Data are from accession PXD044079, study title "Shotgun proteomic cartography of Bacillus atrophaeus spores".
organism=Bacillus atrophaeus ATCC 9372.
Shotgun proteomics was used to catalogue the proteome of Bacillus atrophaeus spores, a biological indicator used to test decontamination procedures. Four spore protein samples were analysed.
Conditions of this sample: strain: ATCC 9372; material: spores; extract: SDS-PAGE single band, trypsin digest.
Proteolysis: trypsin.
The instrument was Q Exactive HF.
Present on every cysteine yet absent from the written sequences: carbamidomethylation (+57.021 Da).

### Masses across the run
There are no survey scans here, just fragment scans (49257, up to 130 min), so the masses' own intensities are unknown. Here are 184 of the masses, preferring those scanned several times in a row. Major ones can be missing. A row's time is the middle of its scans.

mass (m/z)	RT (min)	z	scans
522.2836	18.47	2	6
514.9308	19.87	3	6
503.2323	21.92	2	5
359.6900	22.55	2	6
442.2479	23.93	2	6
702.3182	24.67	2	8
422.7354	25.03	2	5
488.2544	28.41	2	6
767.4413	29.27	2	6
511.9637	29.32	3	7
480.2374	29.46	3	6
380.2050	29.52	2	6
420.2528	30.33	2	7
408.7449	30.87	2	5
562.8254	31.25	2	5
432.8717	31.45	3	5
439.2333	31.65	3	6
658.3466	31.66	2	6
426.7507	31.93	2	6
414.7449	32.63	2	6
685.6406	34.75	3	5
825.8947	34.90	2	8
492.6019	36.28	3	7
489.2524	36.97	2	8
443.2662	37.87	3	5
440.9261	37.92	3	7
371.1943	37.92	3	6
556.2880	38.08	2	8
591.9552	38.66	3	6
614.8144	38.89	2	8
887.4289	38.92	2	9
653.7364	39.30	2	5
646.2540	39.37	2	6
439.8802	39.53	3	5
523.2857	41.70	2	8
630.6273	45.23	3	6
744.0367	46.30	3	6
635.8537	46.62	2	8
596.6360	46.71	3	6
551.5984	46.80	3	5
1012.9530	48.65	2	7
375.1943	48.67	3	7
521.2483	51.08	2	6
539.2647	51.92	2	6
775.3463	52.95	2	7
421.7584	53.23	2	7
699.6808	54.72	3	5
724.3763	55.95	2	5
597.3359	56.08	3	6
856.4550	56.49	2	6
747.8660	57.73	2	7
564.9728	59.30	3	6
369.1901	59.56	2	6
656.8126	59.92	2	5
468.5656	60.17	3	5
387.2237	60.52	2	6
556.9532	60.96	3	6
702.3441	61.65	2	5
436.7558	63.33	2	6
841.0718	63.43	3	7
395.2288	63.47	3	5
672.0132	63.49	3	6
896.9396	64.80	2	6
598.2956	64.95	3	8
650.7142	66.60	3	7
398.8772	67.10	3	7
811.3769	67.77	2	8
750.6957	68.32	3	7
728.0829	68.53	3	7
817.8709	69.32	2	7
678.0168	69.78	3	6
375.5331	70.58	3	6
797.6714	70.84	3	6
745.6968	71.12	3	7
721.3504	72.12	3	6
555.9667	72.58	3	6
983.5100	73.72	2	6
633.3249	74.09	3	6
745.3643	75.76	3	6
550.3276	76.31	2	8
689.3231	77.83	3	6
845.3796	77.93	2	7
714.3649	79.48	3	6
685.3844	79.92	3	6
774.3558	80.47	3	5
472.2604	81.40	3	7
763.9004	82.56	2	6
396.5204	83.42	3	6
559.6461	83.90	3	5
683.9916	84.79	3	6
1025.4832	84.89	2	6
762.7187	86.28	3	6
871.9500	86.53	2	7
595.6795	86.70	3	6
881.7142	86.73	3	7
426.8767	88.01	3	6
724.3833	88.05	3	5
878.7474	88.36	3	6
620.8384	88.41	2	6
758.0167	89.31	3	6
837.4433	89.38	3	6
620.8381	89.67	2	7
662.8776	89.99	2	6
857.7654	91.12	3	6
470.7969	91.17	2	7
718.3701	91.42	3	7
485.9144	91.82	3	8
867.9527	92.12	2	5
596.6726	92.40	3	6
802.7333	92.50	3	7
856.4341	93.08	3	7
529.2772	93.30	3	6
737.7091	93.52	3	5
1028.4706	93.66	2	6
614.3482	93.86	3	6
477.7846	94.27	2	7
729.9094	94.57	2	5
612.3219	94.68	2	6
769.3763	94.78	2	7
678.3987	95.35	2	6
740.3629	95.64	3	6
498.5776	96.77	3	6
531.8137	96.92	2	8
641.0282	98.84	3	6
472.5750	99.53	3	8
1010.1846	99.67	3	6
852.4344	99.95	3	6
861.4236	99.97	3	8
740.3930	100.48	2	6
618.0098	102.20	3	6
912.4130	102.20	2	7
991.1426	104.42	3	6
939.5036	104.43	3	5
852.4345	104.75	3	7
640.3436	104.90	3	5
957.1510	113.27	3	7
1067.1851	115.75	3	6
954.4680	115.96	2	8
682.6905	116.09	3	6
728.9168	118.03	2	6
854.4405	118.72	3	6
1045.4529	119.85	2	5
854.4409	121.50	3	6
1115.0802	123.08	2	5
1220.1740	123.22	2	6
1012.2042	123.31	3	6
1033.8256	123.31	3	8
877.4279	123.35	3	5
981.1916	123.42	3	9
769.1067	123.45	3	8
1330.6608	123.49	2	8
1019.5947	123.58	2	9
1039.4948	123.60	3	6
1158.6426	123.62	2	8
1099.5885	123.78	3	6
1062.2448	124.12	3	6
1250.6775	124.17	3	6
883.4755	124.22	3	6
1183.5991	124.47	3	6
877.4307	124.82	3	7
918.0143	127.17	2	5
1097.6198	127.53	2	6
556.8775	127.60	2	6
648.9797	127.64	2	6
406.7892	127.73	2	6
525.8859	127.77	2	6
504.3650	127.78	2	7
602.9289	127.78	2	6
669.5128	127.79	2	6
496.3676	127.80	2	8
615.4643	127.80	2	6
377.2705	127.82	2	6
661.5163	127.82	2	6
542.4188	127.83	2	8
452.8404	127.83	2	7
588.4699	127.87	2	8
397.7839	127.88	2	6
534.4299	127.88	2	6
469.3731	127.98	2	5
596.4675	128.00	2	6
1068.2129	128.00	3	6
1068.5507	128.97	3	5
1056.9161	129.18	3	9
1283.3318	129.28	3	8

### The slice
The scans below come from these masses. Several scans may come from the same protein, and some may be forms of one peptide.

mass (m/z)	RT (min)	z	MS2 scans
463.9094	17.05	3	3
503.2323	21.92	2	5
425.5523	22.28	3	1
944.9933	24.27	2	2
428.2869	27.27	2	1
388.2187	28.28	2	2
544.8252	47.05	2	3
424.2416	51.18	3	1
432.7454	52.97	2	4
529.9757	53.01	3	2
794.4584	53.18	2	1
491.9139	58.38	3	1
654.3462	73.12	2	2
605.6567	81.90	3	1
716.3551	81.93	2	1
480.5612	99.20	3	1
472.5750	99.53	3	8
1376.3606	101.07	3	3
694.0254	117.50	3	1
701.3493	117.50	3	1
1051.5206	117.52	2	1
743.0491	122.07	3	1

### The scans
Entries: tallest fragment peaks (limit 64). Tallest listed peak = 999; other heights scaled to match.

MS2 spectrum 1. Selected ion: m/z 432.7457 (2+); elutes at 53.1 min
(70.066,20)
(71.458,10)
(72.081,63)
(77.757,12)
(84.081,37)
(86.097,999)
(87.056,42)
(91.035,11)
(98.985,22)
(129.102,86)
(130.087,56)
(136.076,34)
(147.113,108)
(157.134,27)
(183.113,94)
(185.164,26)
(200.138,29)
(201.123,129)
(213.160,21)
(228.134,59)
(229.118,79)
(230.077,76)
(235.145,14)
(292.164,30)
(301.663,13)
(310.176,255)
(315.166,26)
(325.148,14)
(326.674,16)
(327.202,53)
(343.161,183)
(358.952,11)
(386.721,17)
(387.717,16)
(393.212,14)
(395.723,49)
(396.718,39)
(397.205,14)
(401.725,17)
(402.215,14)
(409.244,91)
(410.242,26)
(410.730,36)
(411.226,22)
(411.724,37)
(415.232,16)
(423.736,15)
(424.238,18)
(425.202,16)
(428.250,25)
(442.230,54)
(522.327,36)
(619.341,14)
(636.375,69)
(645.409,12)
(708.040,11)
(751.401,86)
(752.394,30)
Rank 1: LDNLVYK (near certain)
From: Small ribosomal subunit protein uS4 (rpsD, A0ABM5LZZ5)
Peak labels: 72.08 (V immonium); 84.08 (K-NH3 immonium); 86.10 (L/I immonium); 87.06 (N immonium); 129.10 (y1-H2O+); 130.09 (y1-NH3+); 136.08 (Y immonium); 147.11 (y1+); 185.16 (int(LV-CO)); 200.14 (int(NL-CO)); 201.12 (a2+); 213.16 (int(LV)); 228.13 (int(NL)); 229.12 (b2+); 230.08 (int(DN)); 292.16 (y2-H2O+); 310.18 (y2+); 315.17 (a3+); 325.15 (b3-H2O+); 327.20 (int(NLV)); 343.16 (b3+); 409.24 (y3+); 423.74 (prec-H2O++); 442.23 (int(DNLV)); 522.33 (y4+); 619.34 (y5-NH3+); 636.38 (y5+); 751.40 (y6+)

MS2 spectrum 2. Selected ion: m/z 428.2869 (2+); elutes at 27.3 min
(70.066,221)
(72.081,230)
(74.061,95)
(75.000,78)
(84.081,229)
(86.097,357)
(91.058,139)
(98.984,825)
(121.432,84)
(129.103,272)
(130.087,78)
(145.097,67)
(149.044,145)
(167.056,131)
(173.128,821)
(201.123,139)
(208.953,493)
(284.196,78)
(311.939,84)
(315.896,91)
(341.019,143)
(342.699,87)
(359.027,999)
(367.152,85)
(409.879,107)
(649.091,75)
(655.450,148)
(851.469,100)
Rank 1: TVGIIKPK (toss-up)
From: GltC (BATR1942_07320, A0ABN3ZB82), if the peptide is right
Peak labels: 70.07 (P immonium); 72.08 (V immonium); 74.06 (a1+); 84.08 (K-NH3 immonium); 86.10 (L/I immonium); 129.10 (y1-H2O+); 130.09 (y1-NH3+); 173.13 (a2+); 201.12 (b2+); 284.20 (int(GII)); 655.45 (y6+)

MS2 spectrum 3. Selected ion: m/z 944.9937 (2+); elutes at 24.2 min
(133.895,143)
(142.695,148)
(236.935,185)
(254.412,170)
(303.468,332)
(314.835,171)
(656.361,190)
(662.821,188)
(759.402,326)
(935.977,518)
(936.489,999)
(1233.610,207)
Rank 1: ELEKRPYAPGPHGPGQR (toss-up)
From: Small ribosomal subunit protein uS4 (rpsD, A0ABM5LZZ5), if the peptide is right
Peak labels: 656.36 (b5+); 759.40 (y14++); 935.98 (prec-H2O++); 936.49 (prec-NH3++); 1233.61 (y12+)

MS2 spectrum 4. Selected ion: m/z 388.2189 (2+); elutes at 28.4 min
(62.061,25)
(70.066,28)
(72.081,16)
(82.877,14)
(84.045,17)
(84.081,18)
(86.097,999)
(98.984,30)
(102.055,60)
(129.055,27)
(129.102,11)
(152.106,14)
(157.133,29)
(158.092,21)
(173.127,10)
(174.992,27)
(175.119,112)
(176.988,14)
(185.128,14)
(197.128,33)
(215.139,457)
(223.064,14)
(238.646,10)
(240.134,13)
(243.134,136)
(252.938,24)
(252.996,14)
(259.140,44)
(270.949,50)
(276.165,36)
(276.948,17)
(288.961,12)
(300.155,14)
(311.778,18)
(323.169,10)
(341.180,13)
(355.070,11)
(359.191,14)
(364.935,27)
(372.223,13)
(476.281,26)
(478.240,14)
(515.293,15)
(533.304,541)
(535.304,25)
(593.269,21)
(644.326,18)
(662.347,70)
Rank 1: LEGSLTR (near certain)
From: Small ribosomal subunit protein uS4 (rpsD, A0ABM5LZZ5)
Peak labels: 84.05 (E-H2O immonium); 86.10 (L/I immonium); 102.06 (E immonium); 158.09 (y1-NH3+); 175.12 (y1+); 215.14 (a2+); 238.65 (y4++); 243.13 (b2+); 259.14 (y2-NH3+); 276.17 (y2+); 300.16 (b3+); 359.19 (int(GSLT)); 372.22 (y3-NH3+); 476.28 (y4+); 515.29 (y5-H2O+); 533.30 (y5+); 662.35 (y6+)

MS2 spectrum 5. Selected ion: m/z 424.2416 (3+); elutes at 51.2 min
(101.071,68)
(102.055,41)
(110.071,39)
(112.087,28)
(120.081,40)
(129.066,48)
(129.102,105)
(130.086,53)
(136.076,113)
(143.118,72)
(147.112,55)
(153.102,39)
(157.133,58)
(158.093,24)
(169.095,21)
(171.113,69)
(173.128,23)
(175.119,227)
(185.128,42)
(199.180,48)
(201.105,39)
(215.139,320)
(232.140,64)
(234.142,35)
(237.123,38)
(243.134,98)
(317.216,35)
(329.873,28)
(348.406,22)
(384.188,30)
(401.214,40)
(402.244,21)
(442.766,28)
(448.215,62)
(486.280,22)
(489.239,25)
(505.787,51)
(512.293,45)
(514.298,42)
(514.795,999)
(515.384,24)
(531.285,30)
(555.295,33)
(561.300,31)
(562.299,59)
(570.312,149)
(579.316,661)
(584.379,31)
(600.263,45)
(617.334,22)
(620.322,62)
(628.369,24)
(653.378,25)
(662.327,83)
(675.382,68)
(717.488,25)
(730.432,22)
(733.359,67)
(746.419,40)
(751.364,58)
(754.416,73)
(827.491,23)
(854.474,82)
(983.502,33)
Relative to scan 4, this peptide measures about 495.28 Da heavier. Shared peaks include scan 4's b2+ and y1+. Moved by the same mass, divided by the ion's charge: that scan's y4++ to 486.28 (y8++ here).
Rank 1: LEGSLTRLPER (near certain)
From: Small ribosomal subunit protein uS4 (rpsD, A0ABM5LZZ5)
Peak labels: 102.06 (E immonium); 112.09 (R-NH3 immonium); 158.09 (y1-NH3+); 175.12 (y1+); 215.14 (a2+); 243.13 (b2+); 384.19 (y3-NH3+); 401.21 (y3+); 442.77 (y7++); 486.28 (y8++); 505.79 (y9-H2O++); 514.30 (y4+); 514.80 (y9++); 570.31 (y10-H2O++); 579.32 (y10++); 653.38 (y5-NH3+); 754.42 (y6-NH3+)

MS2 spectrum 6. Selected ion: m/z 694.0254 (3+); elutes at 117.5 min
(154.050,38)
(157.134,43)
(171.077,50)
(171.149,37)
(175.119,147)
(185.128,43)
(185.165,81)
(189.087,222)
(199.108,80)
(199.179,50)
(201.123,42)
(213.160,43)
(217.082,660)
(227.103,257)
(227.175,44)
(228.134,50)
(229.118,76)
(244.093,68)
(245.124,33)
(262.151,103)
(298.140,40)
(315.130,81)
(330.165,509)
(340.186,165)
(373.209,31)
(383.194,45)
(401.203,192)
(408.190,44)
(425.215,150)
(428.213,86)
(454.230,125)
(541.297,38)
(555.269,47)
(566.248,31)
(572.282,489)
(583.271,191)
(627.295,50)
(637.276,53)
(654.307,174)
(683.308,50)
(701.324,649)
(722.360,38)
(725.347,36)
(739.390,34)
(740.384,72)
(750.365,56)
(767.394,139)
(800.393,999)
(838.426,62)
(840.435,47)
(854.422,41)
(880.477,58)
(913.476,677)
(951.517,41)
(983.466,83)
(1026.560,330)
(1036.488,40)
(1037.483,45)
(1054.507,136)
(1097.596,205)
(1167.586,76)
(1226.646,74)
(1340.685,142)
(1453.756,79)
Rank 1: SELAPEINEALIVEFYSR (near certain)
From: Small ribosomal subunit protein uS4 (rpsD, A0ABM5LZZ5)
Peak labels: 157.13 (int(LA-CO)); 175.12 (y1+); 185.13 (int(LA)); 185.17 (int(IV-CO)); 189.09 (a2+); 199.11 (int(PE-CO)); 199.18 (int(LI-CO)); 201.12 (int(VE-CO)); 213.16 (int(IV)); 217.08 (b2+); 227.10 (int(PE)); 227.18 (int(LI)); 228.13 (int(IN)); 229.12 (int(VE)); 244.09 (int(NE)); 245.12 (y2-NH3+); 262.15 (y2+); 298.14 (int(APE)); 315.13 (int(NEA)); 330.17 (b3+); 340.19 (int(PEI)); 373.21 (a4+); 383.19 (b4-H2O+); 401.20 (b4+); 408.19 (y3-NH3+); 425.22 (y3+); 428.21 (int(INEA)); 454.23 (int(PEIN)); 572.28 (y4+); 583.27 (int(PEINE)); 627.30 (b6+); 654.31 (int(PEINEA)); 683.31 (y5-H2O+); 701.32 (y5+); 740.38 (b7+); 800.39 (y6+); 840.44 (y14++); 854.42 (b8+); 913.48 (y7+); 983.47 (b9+); 1026.56 (y8+); 1036.49 (b10-H2O+); 1037.48 (b10-NH3+); 1054.51 (b10+); 1097.60 (y9+); 1167.59 (b11+); 1226.65 (y10+); 1340.69 (y11+); 1453.76 (y12+)

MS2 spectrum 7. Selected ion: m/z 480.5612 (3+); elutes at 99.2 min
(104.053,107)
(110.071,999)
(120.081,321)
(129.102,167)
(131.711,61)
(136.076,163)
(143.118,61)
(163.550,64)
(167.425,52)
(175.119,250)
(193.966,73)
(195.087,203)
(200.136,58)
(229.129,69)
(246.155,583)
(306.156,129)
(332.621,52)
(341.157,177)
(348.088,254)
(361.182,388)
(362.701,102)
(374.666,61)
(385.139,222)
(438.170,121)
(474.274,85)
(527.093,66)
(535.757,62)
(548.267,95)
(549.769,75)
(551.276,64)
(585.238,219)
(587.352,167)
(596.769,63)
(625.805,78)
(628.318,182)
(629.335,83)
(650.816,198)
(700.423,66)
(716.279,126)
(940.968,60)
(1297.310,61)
Rank 1: HGENFMILLDAR and an aluminium ion in place of three protons (+23.958 Da), position not fixed by the fragments (very likely)
From: Small ribosomal subunit protein uS4 (rpsD, A0ABM5LZZ5)
Peak labels: 104.05 (M immonium); 110.07 (H immonium); 120.08 (F immonium); 175.12 (y1+); 195.09 (b2+); 229.13 (y2-NH3+); 246.16 (y2+); 306.16 (y5++); 362.70 (y6++); 385.14 (y3+); 438.17 (b4+); 549.77 (y9-H2O++); 585.24 (b5+); 716.28 (b6+)

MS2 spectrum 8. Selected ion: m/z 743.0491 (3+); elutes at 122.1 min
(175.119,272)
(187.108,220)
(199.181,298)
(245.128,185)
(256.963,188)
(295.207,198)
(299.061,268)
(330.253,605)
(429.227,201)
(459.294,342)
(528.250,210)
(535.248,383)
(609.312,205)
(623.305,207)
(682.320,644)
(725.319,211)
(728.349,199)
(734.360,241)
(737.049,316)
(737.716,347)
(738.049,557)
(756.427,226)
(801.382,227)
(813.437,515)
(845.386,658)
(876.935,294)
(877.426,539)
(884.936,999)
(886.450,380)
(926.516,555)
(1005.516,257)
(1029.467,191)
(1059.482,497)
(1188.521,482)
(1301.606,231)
Rank 1: TQKGDILGLLEDVYFCLDK (very likely)
From: PRC-barrel domain-containing protein (BATR1942_11460, A0ABM5LZD8)
Peak labels: 535.25 (y4+); 682.32 (y5+); 737.05 (prec-H2O+++); 756.43 (b7+); 813.44 (b8+); 845.39 (y6+); 926.52 (b9+); 1059.48 (y8+); 1188.52 (y9+); 1301.61 (y10+)

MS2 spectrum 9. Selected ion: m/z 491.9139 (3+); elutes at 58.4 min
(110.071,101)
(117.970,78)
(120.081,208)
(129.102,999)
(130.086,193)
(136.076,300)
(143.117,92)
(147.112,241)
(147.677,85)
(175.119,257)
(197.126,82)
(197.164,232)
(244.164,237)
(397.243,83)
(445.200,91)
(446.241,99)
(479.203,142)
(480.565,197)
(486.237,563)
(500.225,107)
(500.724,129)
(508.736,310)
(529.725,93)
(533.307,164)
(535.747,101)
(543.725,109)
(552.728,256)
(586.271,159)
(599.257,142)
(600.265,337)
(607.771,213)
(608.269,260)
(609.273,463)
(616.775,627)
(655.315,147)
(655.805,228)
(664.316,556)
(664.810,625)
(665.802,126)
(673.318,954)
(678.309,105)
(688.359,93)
Rank 1: not identified

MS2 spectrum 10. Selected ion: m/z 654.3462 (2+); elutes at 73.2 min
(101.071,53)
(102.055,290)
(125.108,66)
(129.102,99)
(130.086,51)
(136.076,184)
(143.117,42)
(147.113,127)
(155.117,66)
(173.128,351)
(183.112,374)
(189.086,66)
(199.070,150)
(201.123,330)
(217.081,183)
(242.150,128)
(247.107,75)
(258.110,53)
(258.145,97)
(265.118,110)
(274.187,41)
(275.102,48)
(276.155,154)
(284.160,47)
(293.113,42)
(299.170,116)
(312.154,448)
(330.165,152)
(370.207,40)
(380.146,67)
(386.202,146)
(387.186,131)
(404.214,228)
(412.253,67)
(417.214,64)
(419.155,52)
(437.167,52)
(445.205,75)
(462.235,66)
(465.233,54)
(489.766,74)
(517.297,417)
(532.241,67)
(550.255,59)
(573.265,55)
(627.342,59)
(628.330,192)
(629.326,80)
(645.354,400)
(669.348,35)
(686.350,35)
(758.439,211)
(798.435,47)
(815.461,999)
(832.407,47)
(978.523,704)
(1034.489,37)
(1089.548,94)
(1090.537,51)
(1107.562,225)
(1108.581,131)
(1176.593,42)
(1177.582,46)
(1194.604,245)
Rank 1: LSEYGLQLQEK (near certain)
From: Small ribosomal subunit protein uS4 (rpsD, A0ABM5LZZ5)
Peak labels: 101.07 (Q immonium); 102.06 (E immonium); 129.10 (y1-H2O+); 130.09 (y1-NH3+); 136.08 (Y immonium); 147.11 (y1+); 173.13 (a2+); 183.11 (b2-H2O+); 189.09 (int(SE-CO)); 199.07 (int(SE-H2O)); 201.12 (b2+); 217.08 (int(SE)); 242.15 (int(LQ)); 258.11 (int(QE)); 258.15 (y2-H2O+); 265.12 (int(EY-CO)); 275.10 (int(EY-H2O)); 276.16 (y2+); 293.11 (int(EY)); 299.17 (int(GLQ)); 312.15 (b3-H2O+); 330.17 (b3+); 370.21 (int(QLQ)); 380.15 (int(SEY)); 386.20 (y3-H2O+); 387.19 (y3-NH3+); 404.21 (y3+); 412.25 (int(GLQL)); 437.17 (int(SEYG)); 462.24 (int(YGLQ)); 489.77 (y8++); 517.30 (y4+); 532.24 (b5-H2O+); 550.26 (b5+); 627.34 (y5-H2O+); 628.33 (y5-NH3+); 645.35 (y5+); 758.44 (y6+); 798.44 (y7-NH3+); 815.46 (y7+); 978.52 (y8+); 1089.55 (y9-H2O+); 1090.54 (y9-NH3+); 1107.56 (y9+); 1176.59 (y10-H2O+); 1194.60 (y10+)

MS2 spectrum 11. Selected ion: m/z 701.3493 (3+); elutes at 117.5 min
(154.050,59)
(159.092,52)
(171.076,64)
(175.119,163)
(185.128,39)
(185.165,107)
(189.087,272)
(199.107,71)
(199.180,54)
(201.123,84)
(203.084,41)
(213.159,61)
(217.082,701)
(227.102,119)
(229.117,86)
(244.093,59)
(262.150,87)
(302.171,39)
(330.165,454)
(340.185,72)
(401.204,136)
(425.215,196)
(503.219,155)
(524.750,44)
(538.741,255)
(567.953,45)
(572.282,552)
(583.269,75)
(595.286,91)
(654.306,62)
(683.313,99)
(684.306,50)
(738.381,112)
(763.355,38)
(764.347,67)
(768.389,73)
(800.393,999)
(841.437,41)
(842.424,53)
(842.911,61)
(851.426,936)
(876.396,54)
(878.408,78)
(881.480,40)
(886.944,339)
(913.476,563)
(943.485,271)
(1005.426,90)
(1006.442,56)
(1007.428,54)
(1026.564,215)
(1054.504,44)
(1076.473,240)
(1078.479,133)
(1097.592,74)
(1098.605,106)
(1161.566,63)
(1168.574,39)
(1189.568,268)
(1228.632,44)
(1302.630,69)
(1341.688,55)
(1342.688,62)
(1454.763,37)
Relative to scan 6, this peptide measures about 21.97 Da heavier. The peaks in common include that scan's y1+, y2+, y3+, y4+, y6+, y7+, y8+ and y9+. Moved by the same mass, divided by the ion's charge: scan 6's b11+ to 1189.57, y14++ to 851.43.
Rank 1: SELAPEINEALIVEFYSR and a sodium ion in place of a proton (+21.982 Da), position not fixed by the fragments (very likely)
From: Small ribosomal subunit protein uS4 (rpsD, A0ABM5LZZ5)
Peak labels: 175.12 (y1+); 185.13 (int(LA)); 185.17 (int(IV-CO)); 189.09 (a2+); 201.12 (int(VE-CO)); 213.16 (int(IV)); 217.08 (b2+); 229.12 (int(VE)); 244.09 (int(NE)); 262.15 (y2+); 302.17 (a3+); 330.17 (b3+); 401.20 (b4+); 425.22 (y3+); 572.28 (y4+); 683.31 (y5-H2O+); 800.39 (y6+); 842.42 (y14-H2O++); 842.91 (y14-NH3++); 851.43 (y14++); 886.94 (y15++); 913.48 (y7+); 943.49 (y16++); 1026.56 (y8+); 1097.59 (y9+); 1189.57 (b11+)

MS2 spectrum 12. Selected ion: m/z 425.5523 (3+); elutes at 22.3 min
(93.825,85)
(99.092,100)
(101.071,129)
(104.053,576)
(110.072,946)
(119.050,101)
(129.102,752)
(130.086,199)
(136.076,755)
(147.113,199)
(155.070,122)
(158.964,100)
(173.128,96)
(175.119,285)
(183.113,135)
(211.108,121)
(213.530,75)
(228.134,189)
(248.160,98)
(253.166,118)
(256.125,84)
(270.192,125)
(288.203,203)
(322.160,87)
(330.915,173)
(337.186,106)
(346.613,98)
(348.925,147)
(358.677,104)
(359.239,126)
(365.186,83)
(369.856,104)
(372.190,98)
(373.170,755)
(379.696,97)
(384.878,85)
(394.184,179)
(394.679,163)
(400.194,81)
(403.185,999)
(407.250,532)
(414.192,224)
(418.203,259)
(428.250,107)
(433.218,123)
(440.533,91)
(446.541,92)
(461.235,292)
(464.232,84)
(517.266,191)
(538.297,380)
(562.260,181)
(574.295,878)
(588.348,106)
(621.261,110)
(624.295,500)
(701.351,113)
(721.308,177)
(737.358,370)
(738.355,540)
Rank 1: LRHMYGVNER (near certain)
From: Small ribosomal subunit protein uS4 (rpsD, A0ABM5LZZ5)
Peak labels: 104.05 (M immonium); 110.07 (H immonium); 136.08 (Y immonium); 175.12 (y1+); 253.17 (b2-NH3+); 270.19 (b2+); 379.70 (b6++); 400.19 (y3-H2O+); 407.25 (b3+); 418.20 (y3+); 517.27 (y4+); 538.30 (b4+); 574.30 (y5+); 701.35 (b5+); 737.36 (y6+)

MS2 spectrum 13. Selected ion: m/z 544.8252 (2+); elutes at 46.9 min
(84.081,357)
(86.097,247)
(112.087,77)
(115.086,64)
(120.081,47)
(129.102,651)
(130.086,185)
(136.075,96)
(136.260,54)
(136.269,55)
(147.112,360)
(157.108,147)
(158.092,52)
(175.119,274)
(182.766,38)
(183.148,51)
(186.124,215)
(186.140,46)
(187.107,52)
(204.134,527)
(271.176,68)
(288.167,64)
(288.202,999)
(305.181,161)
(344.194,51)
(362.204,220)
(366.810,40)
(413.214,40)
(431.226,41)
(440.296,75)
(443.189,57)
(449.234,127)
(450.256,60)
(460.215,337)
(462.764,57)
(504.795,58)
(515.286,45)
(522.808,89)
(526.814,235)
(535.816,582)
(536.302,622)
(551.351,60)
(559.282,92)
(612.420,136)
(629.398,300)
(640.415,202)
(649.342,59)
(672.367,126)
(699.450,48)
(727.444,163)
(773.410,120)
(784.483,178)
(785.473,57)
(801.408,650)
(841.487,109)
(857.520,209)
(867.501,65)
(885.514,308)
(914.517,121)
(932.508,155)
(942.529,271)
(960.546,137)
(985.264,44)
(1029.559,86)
Rank 1: RLGISLSGTGK (near certain)
From: Small ribosomal subunit protein uS4 (rpsD, A0ABM5LZZ5)
Peak labels: 84.08 (K-NH3 immonium); 86.10 (L/I immonium); 112.09 (R-NH3 immonium); 129.10 (y1-H2O+); 130.09 (y1-NH3+); 147.11 (y1+); 186.12 (y2-H2O+); 187.11 (y2-NH3+); 204.13 (y2+); 305.18 (y3+); 344.19 (y4-H2O+); 362.20 (y4+); 431.23 (y5-H2O+); 440.30 (b4+); 449.23 (y5+); 462.76 (b10-H2O++); 535.82 (prec-H2O++); 612.42 (a6+); 640.42 (b6+); 649.34 (y7+); 699.45 (a7+); 727.44 (b7+); 857.52 (a9+); 867.50 (b9-H2O+); 885.51 (b9+); 914.52 (y10-H2O+); 942.53 (b10+)

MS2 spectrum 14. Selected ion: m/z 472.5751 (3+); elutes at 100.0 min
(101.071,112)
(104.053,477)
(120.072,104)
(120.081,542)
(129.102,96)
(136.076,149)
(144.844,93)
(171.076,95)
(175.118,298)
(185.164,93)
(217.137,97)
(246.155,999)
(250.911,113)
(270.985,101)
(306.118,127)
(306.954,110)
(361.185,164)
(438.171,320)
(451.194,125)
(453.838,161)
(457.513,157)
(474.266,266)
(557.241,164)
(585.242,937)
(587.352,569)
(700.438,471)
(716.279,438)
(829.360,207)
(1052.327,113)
Compared with scan 7, the neutral mass is about 23.96 Da lighter. Recurring here: scan 7's b4+, b5+, b6+, y1+ and y2+. Shifted by that mass: that scan's y3+ to 361.19.
Rank 1: HGENFMILLDAR (near certain)
From: Small ribosomal subunit protein uS4 (rpsD, A0ABM5LZZ5)
Peak labels: 104.05 (M immonium); 120.08 (F immonium); 175.12 (y1+); 246.16 (y2+); 306.12 (b3-H2O+); 361.19 (y3+); 438.17 (b4+); 474.27 (y4+); 557.24 (a5+); 585.24 (b5+); 587.35 (y5+); 700.44 (y6+); 716.28 (b6+); 829.36 (b7+)

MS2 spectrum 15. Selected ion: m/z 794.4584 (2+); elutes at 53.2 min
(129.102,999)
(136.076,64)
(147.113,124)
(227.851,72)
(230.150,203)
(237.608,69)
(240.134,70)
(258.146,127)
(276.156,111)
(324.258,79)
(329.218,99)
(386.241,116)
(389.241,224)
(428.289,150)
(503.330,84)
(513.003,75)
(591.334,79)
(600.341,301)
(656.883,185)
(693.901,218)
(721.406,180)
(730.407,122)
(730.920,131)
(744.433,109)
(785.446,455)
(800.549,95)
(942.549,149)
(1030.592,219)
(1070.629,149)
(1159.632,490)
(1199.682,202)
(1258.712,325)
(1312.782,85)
Rank 1: RLGISLSGTGKELEK (very likely)
From: Small ribosomal subunit protein uS4 (rpsD, A0ABM5LZZ5)
Peak labels: 129.10 (y1-H2O+); 147.11 (y1+); 258.15 (y2-H2O+); 276.16 (y2+); 389.24 (y3+); 591.33 (b12-H2O++); 600.34 (b12++); 656.88 (b13++); 721.41 (b14++); 785.45 (prec-H2O++); 942.55 (b10+); 1070.63 (b11+); 1199.68 (b12+); 1312.78 (b13+)
Probably mixed in: VTKVEDDALILSKR/2 at m/z 793.96, with 329.22 (b3+); 428.29 (b4+); 503.33 (y4+); 1030.59 (y9+); 1159.63 (y10+); 1258.71 (y11+)

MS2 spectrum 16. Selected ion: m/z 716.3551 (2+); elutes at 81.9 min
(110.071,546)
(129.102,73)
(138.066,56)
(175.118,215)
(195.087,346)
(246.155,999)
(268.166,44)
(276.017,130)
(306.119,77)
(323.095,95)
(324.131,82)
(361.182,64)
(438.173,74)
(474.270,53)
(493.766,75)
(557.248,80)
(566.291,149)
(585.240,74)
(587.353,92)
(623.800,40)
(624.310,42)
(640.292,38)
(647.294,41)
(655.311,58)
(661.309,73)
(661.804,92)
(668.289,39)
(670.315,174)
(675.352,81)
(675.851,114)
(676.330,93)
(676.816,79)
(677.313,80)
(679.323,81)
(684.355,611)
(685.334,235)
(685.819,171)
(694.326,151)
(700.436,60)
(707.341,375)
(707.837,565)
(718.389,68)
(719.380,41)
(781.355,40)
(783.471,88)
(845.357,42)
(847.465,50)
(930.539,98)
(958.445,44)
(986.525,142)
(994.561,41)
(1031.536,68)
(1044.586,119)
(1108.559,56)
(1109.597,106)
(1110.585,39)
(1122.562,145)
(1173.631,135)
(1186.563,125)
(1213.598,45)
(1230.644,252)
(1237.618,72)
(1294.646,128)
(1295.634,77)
Against scan 14, the neutral mass is about 15.99 Da heavier. The peaks in common include that scan's b4+, b5+, y1+, y2+, y3+, y4+, y5+ and y6+. Shifted by that mass: scan 14's b7+ to 845.36.
Rank 1: HGENFM(ox)ILLDAR (near certain)
From: Small ribosomal subunit protein uS4 (rpsD, A0ABM5LZZ5)
Peak labels: 110.07 (H immonium); 175.12 (y1+); 195.09 (b2+); 246.16 (y2+); 306.12 (b3-H2O+); 324.13 (b3+); 361.18 (y3+); 438.17 (b4+); 474.27 (y4+); 557.25 (a5+); 585.24 (b5+); 587.35 (y5+); 684.36 (prec-CH4SO++); 700.44 (y6+); 707.34 (prec-H2O++); 707.84 (prec-NH3++); 783.47 (y7-CH4SO+); 845.36 (b7+); 847.47 (y7+); 930.54 (y8-CH4SO+); 958.45 (b8+); 1044.59 (y9-CH4SO+); 1122.56 (b10-CH4SO+); 1173.63 (y10-CH4SO+); 1186.56 (b10+); 1230.64 (y11-CH4SO+); 1237.62 (y10+); 1294.65 (y11+)

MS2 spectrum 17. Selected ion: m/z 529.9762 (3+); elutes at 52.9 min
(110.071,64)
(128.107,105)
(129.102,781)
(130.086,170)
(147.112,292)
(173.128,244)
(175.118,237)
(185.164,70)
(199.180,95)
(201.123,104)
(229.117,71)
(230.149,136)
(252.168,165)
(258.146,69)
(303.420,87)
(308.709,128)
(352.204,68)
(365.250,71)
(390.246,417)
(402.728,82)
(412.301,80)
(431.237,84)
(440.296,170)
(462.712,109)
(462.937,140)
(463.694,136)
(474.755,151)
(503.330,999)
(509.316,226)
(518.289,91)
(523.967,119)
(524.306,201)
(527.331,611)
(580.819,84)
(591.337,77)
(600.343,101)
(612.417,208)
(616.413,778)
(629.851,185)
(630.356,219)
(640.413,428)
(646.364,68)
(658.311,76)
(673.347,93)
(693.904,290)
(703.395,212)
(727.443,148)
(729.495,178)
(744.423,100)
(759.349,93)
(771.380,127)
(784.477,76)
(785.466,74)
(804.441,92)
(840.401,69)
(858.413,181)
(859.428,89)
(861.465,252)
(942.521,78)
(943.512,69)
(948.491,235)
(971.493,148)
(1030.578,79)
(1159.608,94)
Relative to scan 13, this peptide measures about 499.27 Da heavier. Recurring here: scan 13's b4+, b6+, b7+, b10+ and y1+. Moved by the same mass: that scan's y2+ to 703.40 (y6+ here), y3+ to 804.44 (y7+ here), y4+ to 861.47 (y8+ here), y5+ to 948.49 (y9+ here).
Rank 1: RLGISLSGTGKELEK (near certain)
From: Small ribosomal subunit protein uS4 (rpsD, A0ABM5LZZ5)
Peak labels: 129.10 (y1-H2O+); 130.09 (y1-NH3+); 147.11 (y1+); 258.15 (y2-H2O+); 352.20 (y6++); 402.73 (y7++); 412.30 (a4+); 431.24 (y8++); 440.30 (b4+); 474.76 (y9++); 509.32 (b5-H2O+); 518.29 (y4+); 523.97 (prec-H2O+++); 524.31 (prec-NH3+++); 527.33 (b5+); 591.34 (b12-H2O++); 600.34 (b12++); 612.42 (a6+); 640.41 (b6+); 703.40 (y6+); 727.44 (b7+); 784.48 (b8+); 804.44 (y7+); 861.47 (y8+); 942.52 (b10+); 948.49 (y9+)

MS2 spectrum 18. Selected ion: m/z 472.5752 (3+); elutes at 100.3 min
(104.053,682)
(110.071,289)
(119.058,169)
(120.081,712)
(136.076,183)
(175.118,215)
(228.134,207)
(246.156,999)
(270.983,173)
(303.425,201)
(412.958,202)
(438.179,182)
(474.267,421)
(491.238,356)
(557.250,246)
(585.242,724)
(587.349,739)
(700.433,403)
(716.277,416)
Same precursor as scan 14 and at about the same time. The peaks in common include that scan's b4+, b5+, b6+, y1+, y2+, y4+, y5+ and y6+.
Rank 1: HGENFMILLDAR (near certain)
From: Small ribosomal subunit protein uS4 (rpsD, A0ABM5LZZ5)
Peak labels: 104.05 (M immonium); 110.07 (H immonium); 120.08 (F immonium); 175.12 (y1+); 246.16 (y2+); 438.18 (b4+); 474.27 (y4+); 557.25 (a5+); 585.24 (b5+); 587.35 (y5+); 700.43 (y6+); 716.28 (b6+)

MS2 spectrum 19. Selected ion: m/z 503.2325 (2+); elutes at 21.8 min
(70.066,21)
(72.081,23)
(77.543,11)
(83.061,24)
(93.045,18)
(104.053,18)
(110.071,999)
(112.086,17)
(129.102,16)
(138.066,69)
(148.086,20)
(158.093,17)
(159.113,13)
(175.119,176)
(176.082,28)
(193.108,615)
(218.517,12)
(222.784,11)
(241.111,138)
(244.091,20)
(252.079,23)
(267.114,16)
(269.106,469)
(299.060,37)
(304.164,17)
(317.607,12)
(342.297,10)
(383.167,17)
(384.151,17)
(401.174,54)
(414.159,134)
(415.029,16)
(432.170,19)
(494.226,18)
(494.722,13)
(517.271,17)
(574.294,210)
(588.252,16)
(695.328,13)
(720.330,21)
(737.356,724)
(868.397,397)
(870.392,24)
Relative to scan 12, the neutral mass is about 269.18 Da lighter. Shared peaks include scan 12's y1+, y4+, y5+ and y6+. Moved by the same mass: that scan's b4+ to 269.11 (b2+ here), b5+ to 432.17 (b3+ here).
Rank 1: HMYGVNER (near certain)
From: Small ribosomal subunit protein uS4 (rpsD, A0ABM5LZZ5)
Peak labels: 72.08 (V immonium); 104.05 (M immonium); 110.07 (H immonium); 112.09 (R-NH3 immonium); 158.09 (y1-NH3+); 175.12 (y1+); 241.11 (a2+); 244.09 (int(NE)); 269.11 (b2+); 304.16 (y2+); 401.17 (y3-NH3+); 414.16 (b3-H2O+); 432.17 (b3+); 494.23 (prec-H2O++); 494.72 (prec-NH3++); 517.27 (y4+); 574.29 (y5+); 720.33 (y6-NH3+); 737.36 (y6+); 868.40 (y7+)

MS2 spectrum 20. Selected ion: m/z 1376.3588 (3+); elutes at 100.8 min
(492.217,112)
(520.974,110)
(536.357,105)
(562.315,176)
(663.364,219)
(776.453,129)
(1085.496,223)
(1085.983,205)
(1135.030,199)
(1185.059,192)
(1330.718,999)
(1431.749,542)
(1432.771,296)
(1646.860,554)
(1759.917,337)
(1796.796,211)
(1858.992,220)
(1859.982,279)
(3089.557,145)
Rank 1: unidentified

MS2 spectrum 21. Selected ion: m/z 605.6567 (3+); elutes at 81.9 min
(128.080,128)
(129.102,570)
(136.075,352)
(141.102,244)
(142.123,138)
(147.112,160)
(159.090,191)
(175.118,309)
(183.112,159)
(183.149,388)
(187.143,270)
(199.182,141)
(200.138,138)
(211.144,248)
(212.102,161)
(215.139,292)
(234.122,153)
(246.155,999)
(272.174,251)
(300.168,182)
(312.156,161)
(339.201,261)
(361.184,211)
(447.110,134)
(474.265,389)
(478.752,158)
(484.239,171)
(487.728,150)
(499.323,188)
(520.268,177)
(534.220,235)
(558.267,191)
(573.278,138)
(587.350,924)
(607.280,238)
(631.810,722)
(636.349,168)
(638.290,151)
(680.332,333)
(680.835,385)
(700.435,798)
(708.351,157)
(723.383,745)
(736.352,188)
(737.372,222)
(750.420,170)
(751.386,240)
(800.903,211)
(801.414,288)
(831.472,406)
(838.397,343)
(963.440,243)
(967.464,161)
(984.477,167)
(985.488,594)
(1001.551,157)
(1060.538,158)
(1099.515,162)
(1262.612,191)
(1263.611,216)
Against scan 18, the neutral mass is about 399.24 Da heavier. Shared peaks include scan 18's y1+, y2+, y4+, y5+ and y6+. Moved by the same mass: that scan's b5+ to 984.48 (b9+ here).
Rank 1: LTGKHGENFMILLDAR (near certain)
From: Small ribosomal subunit protein uS4 (rpsD, A0ABM5LZZ5)
Peak labels: 175.12 (y1+); 187.14 (a2+); 215.14 (b2+); 246.16 (y2+); 361.18 (y3+); 474.27 (y4+); 484.24 (b9-NH3++); 558.27 (b10++); 587.35 (y5+); 700.44 (y6+); 708.35 (y12++); 723.38 (b7+); 800.90 (y14++); 831.47 (y7+); 967.46 (b9-NH3+); 984.48 (b9+)

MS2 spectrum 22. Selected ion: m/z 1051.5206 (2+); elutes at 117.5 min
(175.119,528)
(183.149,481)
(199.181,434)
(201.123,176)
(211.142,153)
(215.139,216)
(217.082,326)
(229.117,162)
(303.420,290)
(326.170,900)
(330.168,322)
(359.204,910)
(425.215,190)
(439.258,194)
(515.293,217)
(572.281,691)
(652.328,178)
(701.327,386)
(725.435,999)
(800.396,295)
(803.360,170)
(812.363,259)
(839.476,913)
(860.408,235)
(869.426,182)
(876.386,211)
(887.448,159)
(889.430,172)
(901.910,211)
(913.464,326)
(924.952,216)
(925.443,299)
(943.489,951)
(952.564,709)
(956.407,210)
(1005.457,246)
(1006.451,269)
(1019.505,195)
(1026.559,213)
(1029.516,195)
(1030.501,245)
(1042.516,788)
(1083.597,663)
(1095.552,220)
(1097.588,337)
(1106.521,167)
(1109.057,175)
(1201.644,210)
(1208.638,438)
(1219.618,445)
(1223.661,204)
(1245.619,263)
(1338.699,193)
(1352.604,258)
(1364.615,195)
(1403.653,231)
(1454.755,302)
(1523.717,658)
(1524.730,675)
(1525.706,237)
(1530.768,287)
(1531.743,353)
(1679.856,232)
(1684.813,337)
The same neutral mass as scan 11, in a different charge state and at about the same time. Recurring here: scan 11's b3+, y1+, y3+, y4+, y6+, y8+, y9+ and y16++.
Rank 1: SELAPEINEALIVEFYSR, carrying a sodium ion in place of a proton (+21.982 Da) at an undetermined site (very likely)
From: Small ribosomal subunit protein uS4 (rpsD, A0ABM5LZZ5)
Peak labels: 175.12 (y1+); 217.08 (b2+); 330.17 (b3+); 425.22 (y3+); 572.28 (y4+); 701.33 (y5+); 800.40 (y6+); 943.49 (y16++); 1005.46 (b9+); 1026.56 (y8+); 1042.52 (prec-H2O++); 1097.59 (y9+); 1208.64 (y10-H2O+); 1530.77 (b14+); 1684.81 (y14-NH3+)

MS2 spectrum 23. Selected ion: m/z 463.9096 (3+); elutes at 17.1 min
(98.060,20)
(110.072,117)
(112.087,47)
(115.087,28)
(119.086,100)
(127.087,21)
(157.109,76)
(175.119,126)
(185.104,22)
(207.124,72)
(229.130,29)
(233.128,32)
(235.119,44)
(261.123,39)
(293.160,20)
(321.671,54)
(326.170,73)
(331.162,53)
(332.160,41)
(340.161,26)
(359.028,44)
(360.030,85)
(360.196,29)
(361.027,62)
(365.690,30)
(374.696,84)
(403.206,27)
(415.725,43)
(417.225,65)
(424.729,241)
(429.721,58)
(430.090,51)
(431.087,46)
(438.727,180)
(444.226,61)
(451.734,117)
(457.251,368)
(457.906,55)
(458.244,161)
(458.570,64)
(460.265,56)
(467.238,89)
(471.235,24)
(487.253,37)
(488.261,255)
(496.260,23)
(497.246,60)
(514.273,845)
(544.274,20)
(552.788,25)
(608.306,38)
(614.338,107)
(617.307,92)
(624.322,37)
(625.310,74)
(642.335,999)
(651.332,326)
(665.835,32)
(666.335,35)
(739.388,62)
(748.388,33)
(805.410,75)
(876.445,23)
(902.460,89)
Rank 1: RPYAPGPHGPGQR (near certain)
From: Small ribosomal subunit protein uS4 (rpsD, A0ABM5LZZ5)
Peak labels: 110.07 (H immonium); 112.09 (R-NH3 immonium); 157.11 (y1-H2O+); 175.12 (y1+); 207.12 (int(PH-CO)); 229.13 (y4++); 233.13 (int(PY-CO)); 235.12 (int(PH)); 261.12 (int(PY)); 293.16 (b5++); 321.67 (b6++); 326.17 (y6++); 332.16 (int(PYA)); 340.16 (int(GPGQ)); 360.20 (y3+); 374.70 (y7++); 403.21 (y8++); 417.23 (b3+); 429.72 (b8-H2O++); 438.73 (b8++); 451.73 (y9++); 457.25 (y4+); 457.91 (prec-H2O+++); 460.27 (a4+); 467.24 (b9++); 471.24 (b4-NH3+); 487.25 (y10++); 488.26 (b4+); 497.25 (y5-NH3+); 514.27 (y5+); 544.27 (b11++); 608.31 (b12++); 614.34 (a6+); 617.31 (y12++); 624.32 (b6-H2O+); 625.31 (b6-NH3+); 642.34 (b6+); 651.33 (y6+); 739.39 (b7+); 748.39 (y7+); 805.41 (y8+); 876.45 (b8+); 902.46 (y9+)

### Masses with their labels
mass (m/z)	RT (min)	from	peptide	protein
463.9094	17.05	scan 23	RPYAPGPHGPGQR	rpsD
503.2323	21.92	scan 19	HMYGVNER	rpsD
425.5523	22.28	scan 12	LRHMYGVNER	rpsD
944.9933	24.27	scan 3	ELEKRPYAPGPHGPGQR (uncertain)	rpsD, if the peptide is right
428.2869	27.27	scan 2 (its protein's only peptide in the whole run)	TVGIIKPK (uncertain)	GltC (A0ABN3ZB82), if the peptide is right (rests on one peptide)
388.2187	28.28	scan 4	LEGSLTR	rpsD
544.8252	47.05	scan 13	RLGISLSGTGK	rpsD
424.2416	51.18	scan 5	LEGSLTRLPER	rpsD
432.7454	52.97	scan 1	LDNLVYK	rpsD
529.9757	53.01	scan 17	RLGISLSGTGKELEK	rpsD
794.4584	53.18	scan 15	RLGISLSGTGKELEK	rpsD
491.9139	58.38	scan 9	unknown	-
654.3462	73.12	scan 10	LSEYGLQLQEK	rpsD
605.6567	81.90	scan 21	LTGKHGENFMILLDAR	rpsD
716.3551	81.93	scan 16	HGENFM(ox)ILLDAR	rpsD
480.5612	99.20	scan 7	HGENFMILLDAR plus an aluminium ion in place of three protons (+23.958 Da), site not determined	rpsD
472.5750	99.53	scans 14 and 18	HGENFMILLDAR	rpsD
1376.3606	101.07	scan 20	unknown	-
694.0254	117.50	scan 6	SELAPEINEALIVEFYSR	rpsD
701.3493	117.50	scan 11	SELAPEINEALIVEFYSR + a sodium ion in place of a proton (+21.982 Da) (site open)	rpsD
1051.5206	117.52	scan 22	SELAPEINEALIVEFYSR with a sodium ion in place of a proton (+21.982 Da); the site is not settled	rpsD
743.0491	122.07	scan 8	TQKGDILGLLEDVYFCLDK	PRC-barrel domain-containing protein (A0ABM5LZD8)

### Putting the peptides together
- Scans 1, 4, 5, 6, 7, 10, 11, 12, 13, 14, 15, 16, 17, 18, 19, 21, 22 and 23: 12 peptides of Small ribosomal subunit protein uS4 (rpsD, A0ABM5LZZ5). These scans cover residues 14-41, 44-54, 57-66, 78-100 and 172-200 of its 200 residues. Scan 3 may belong here too.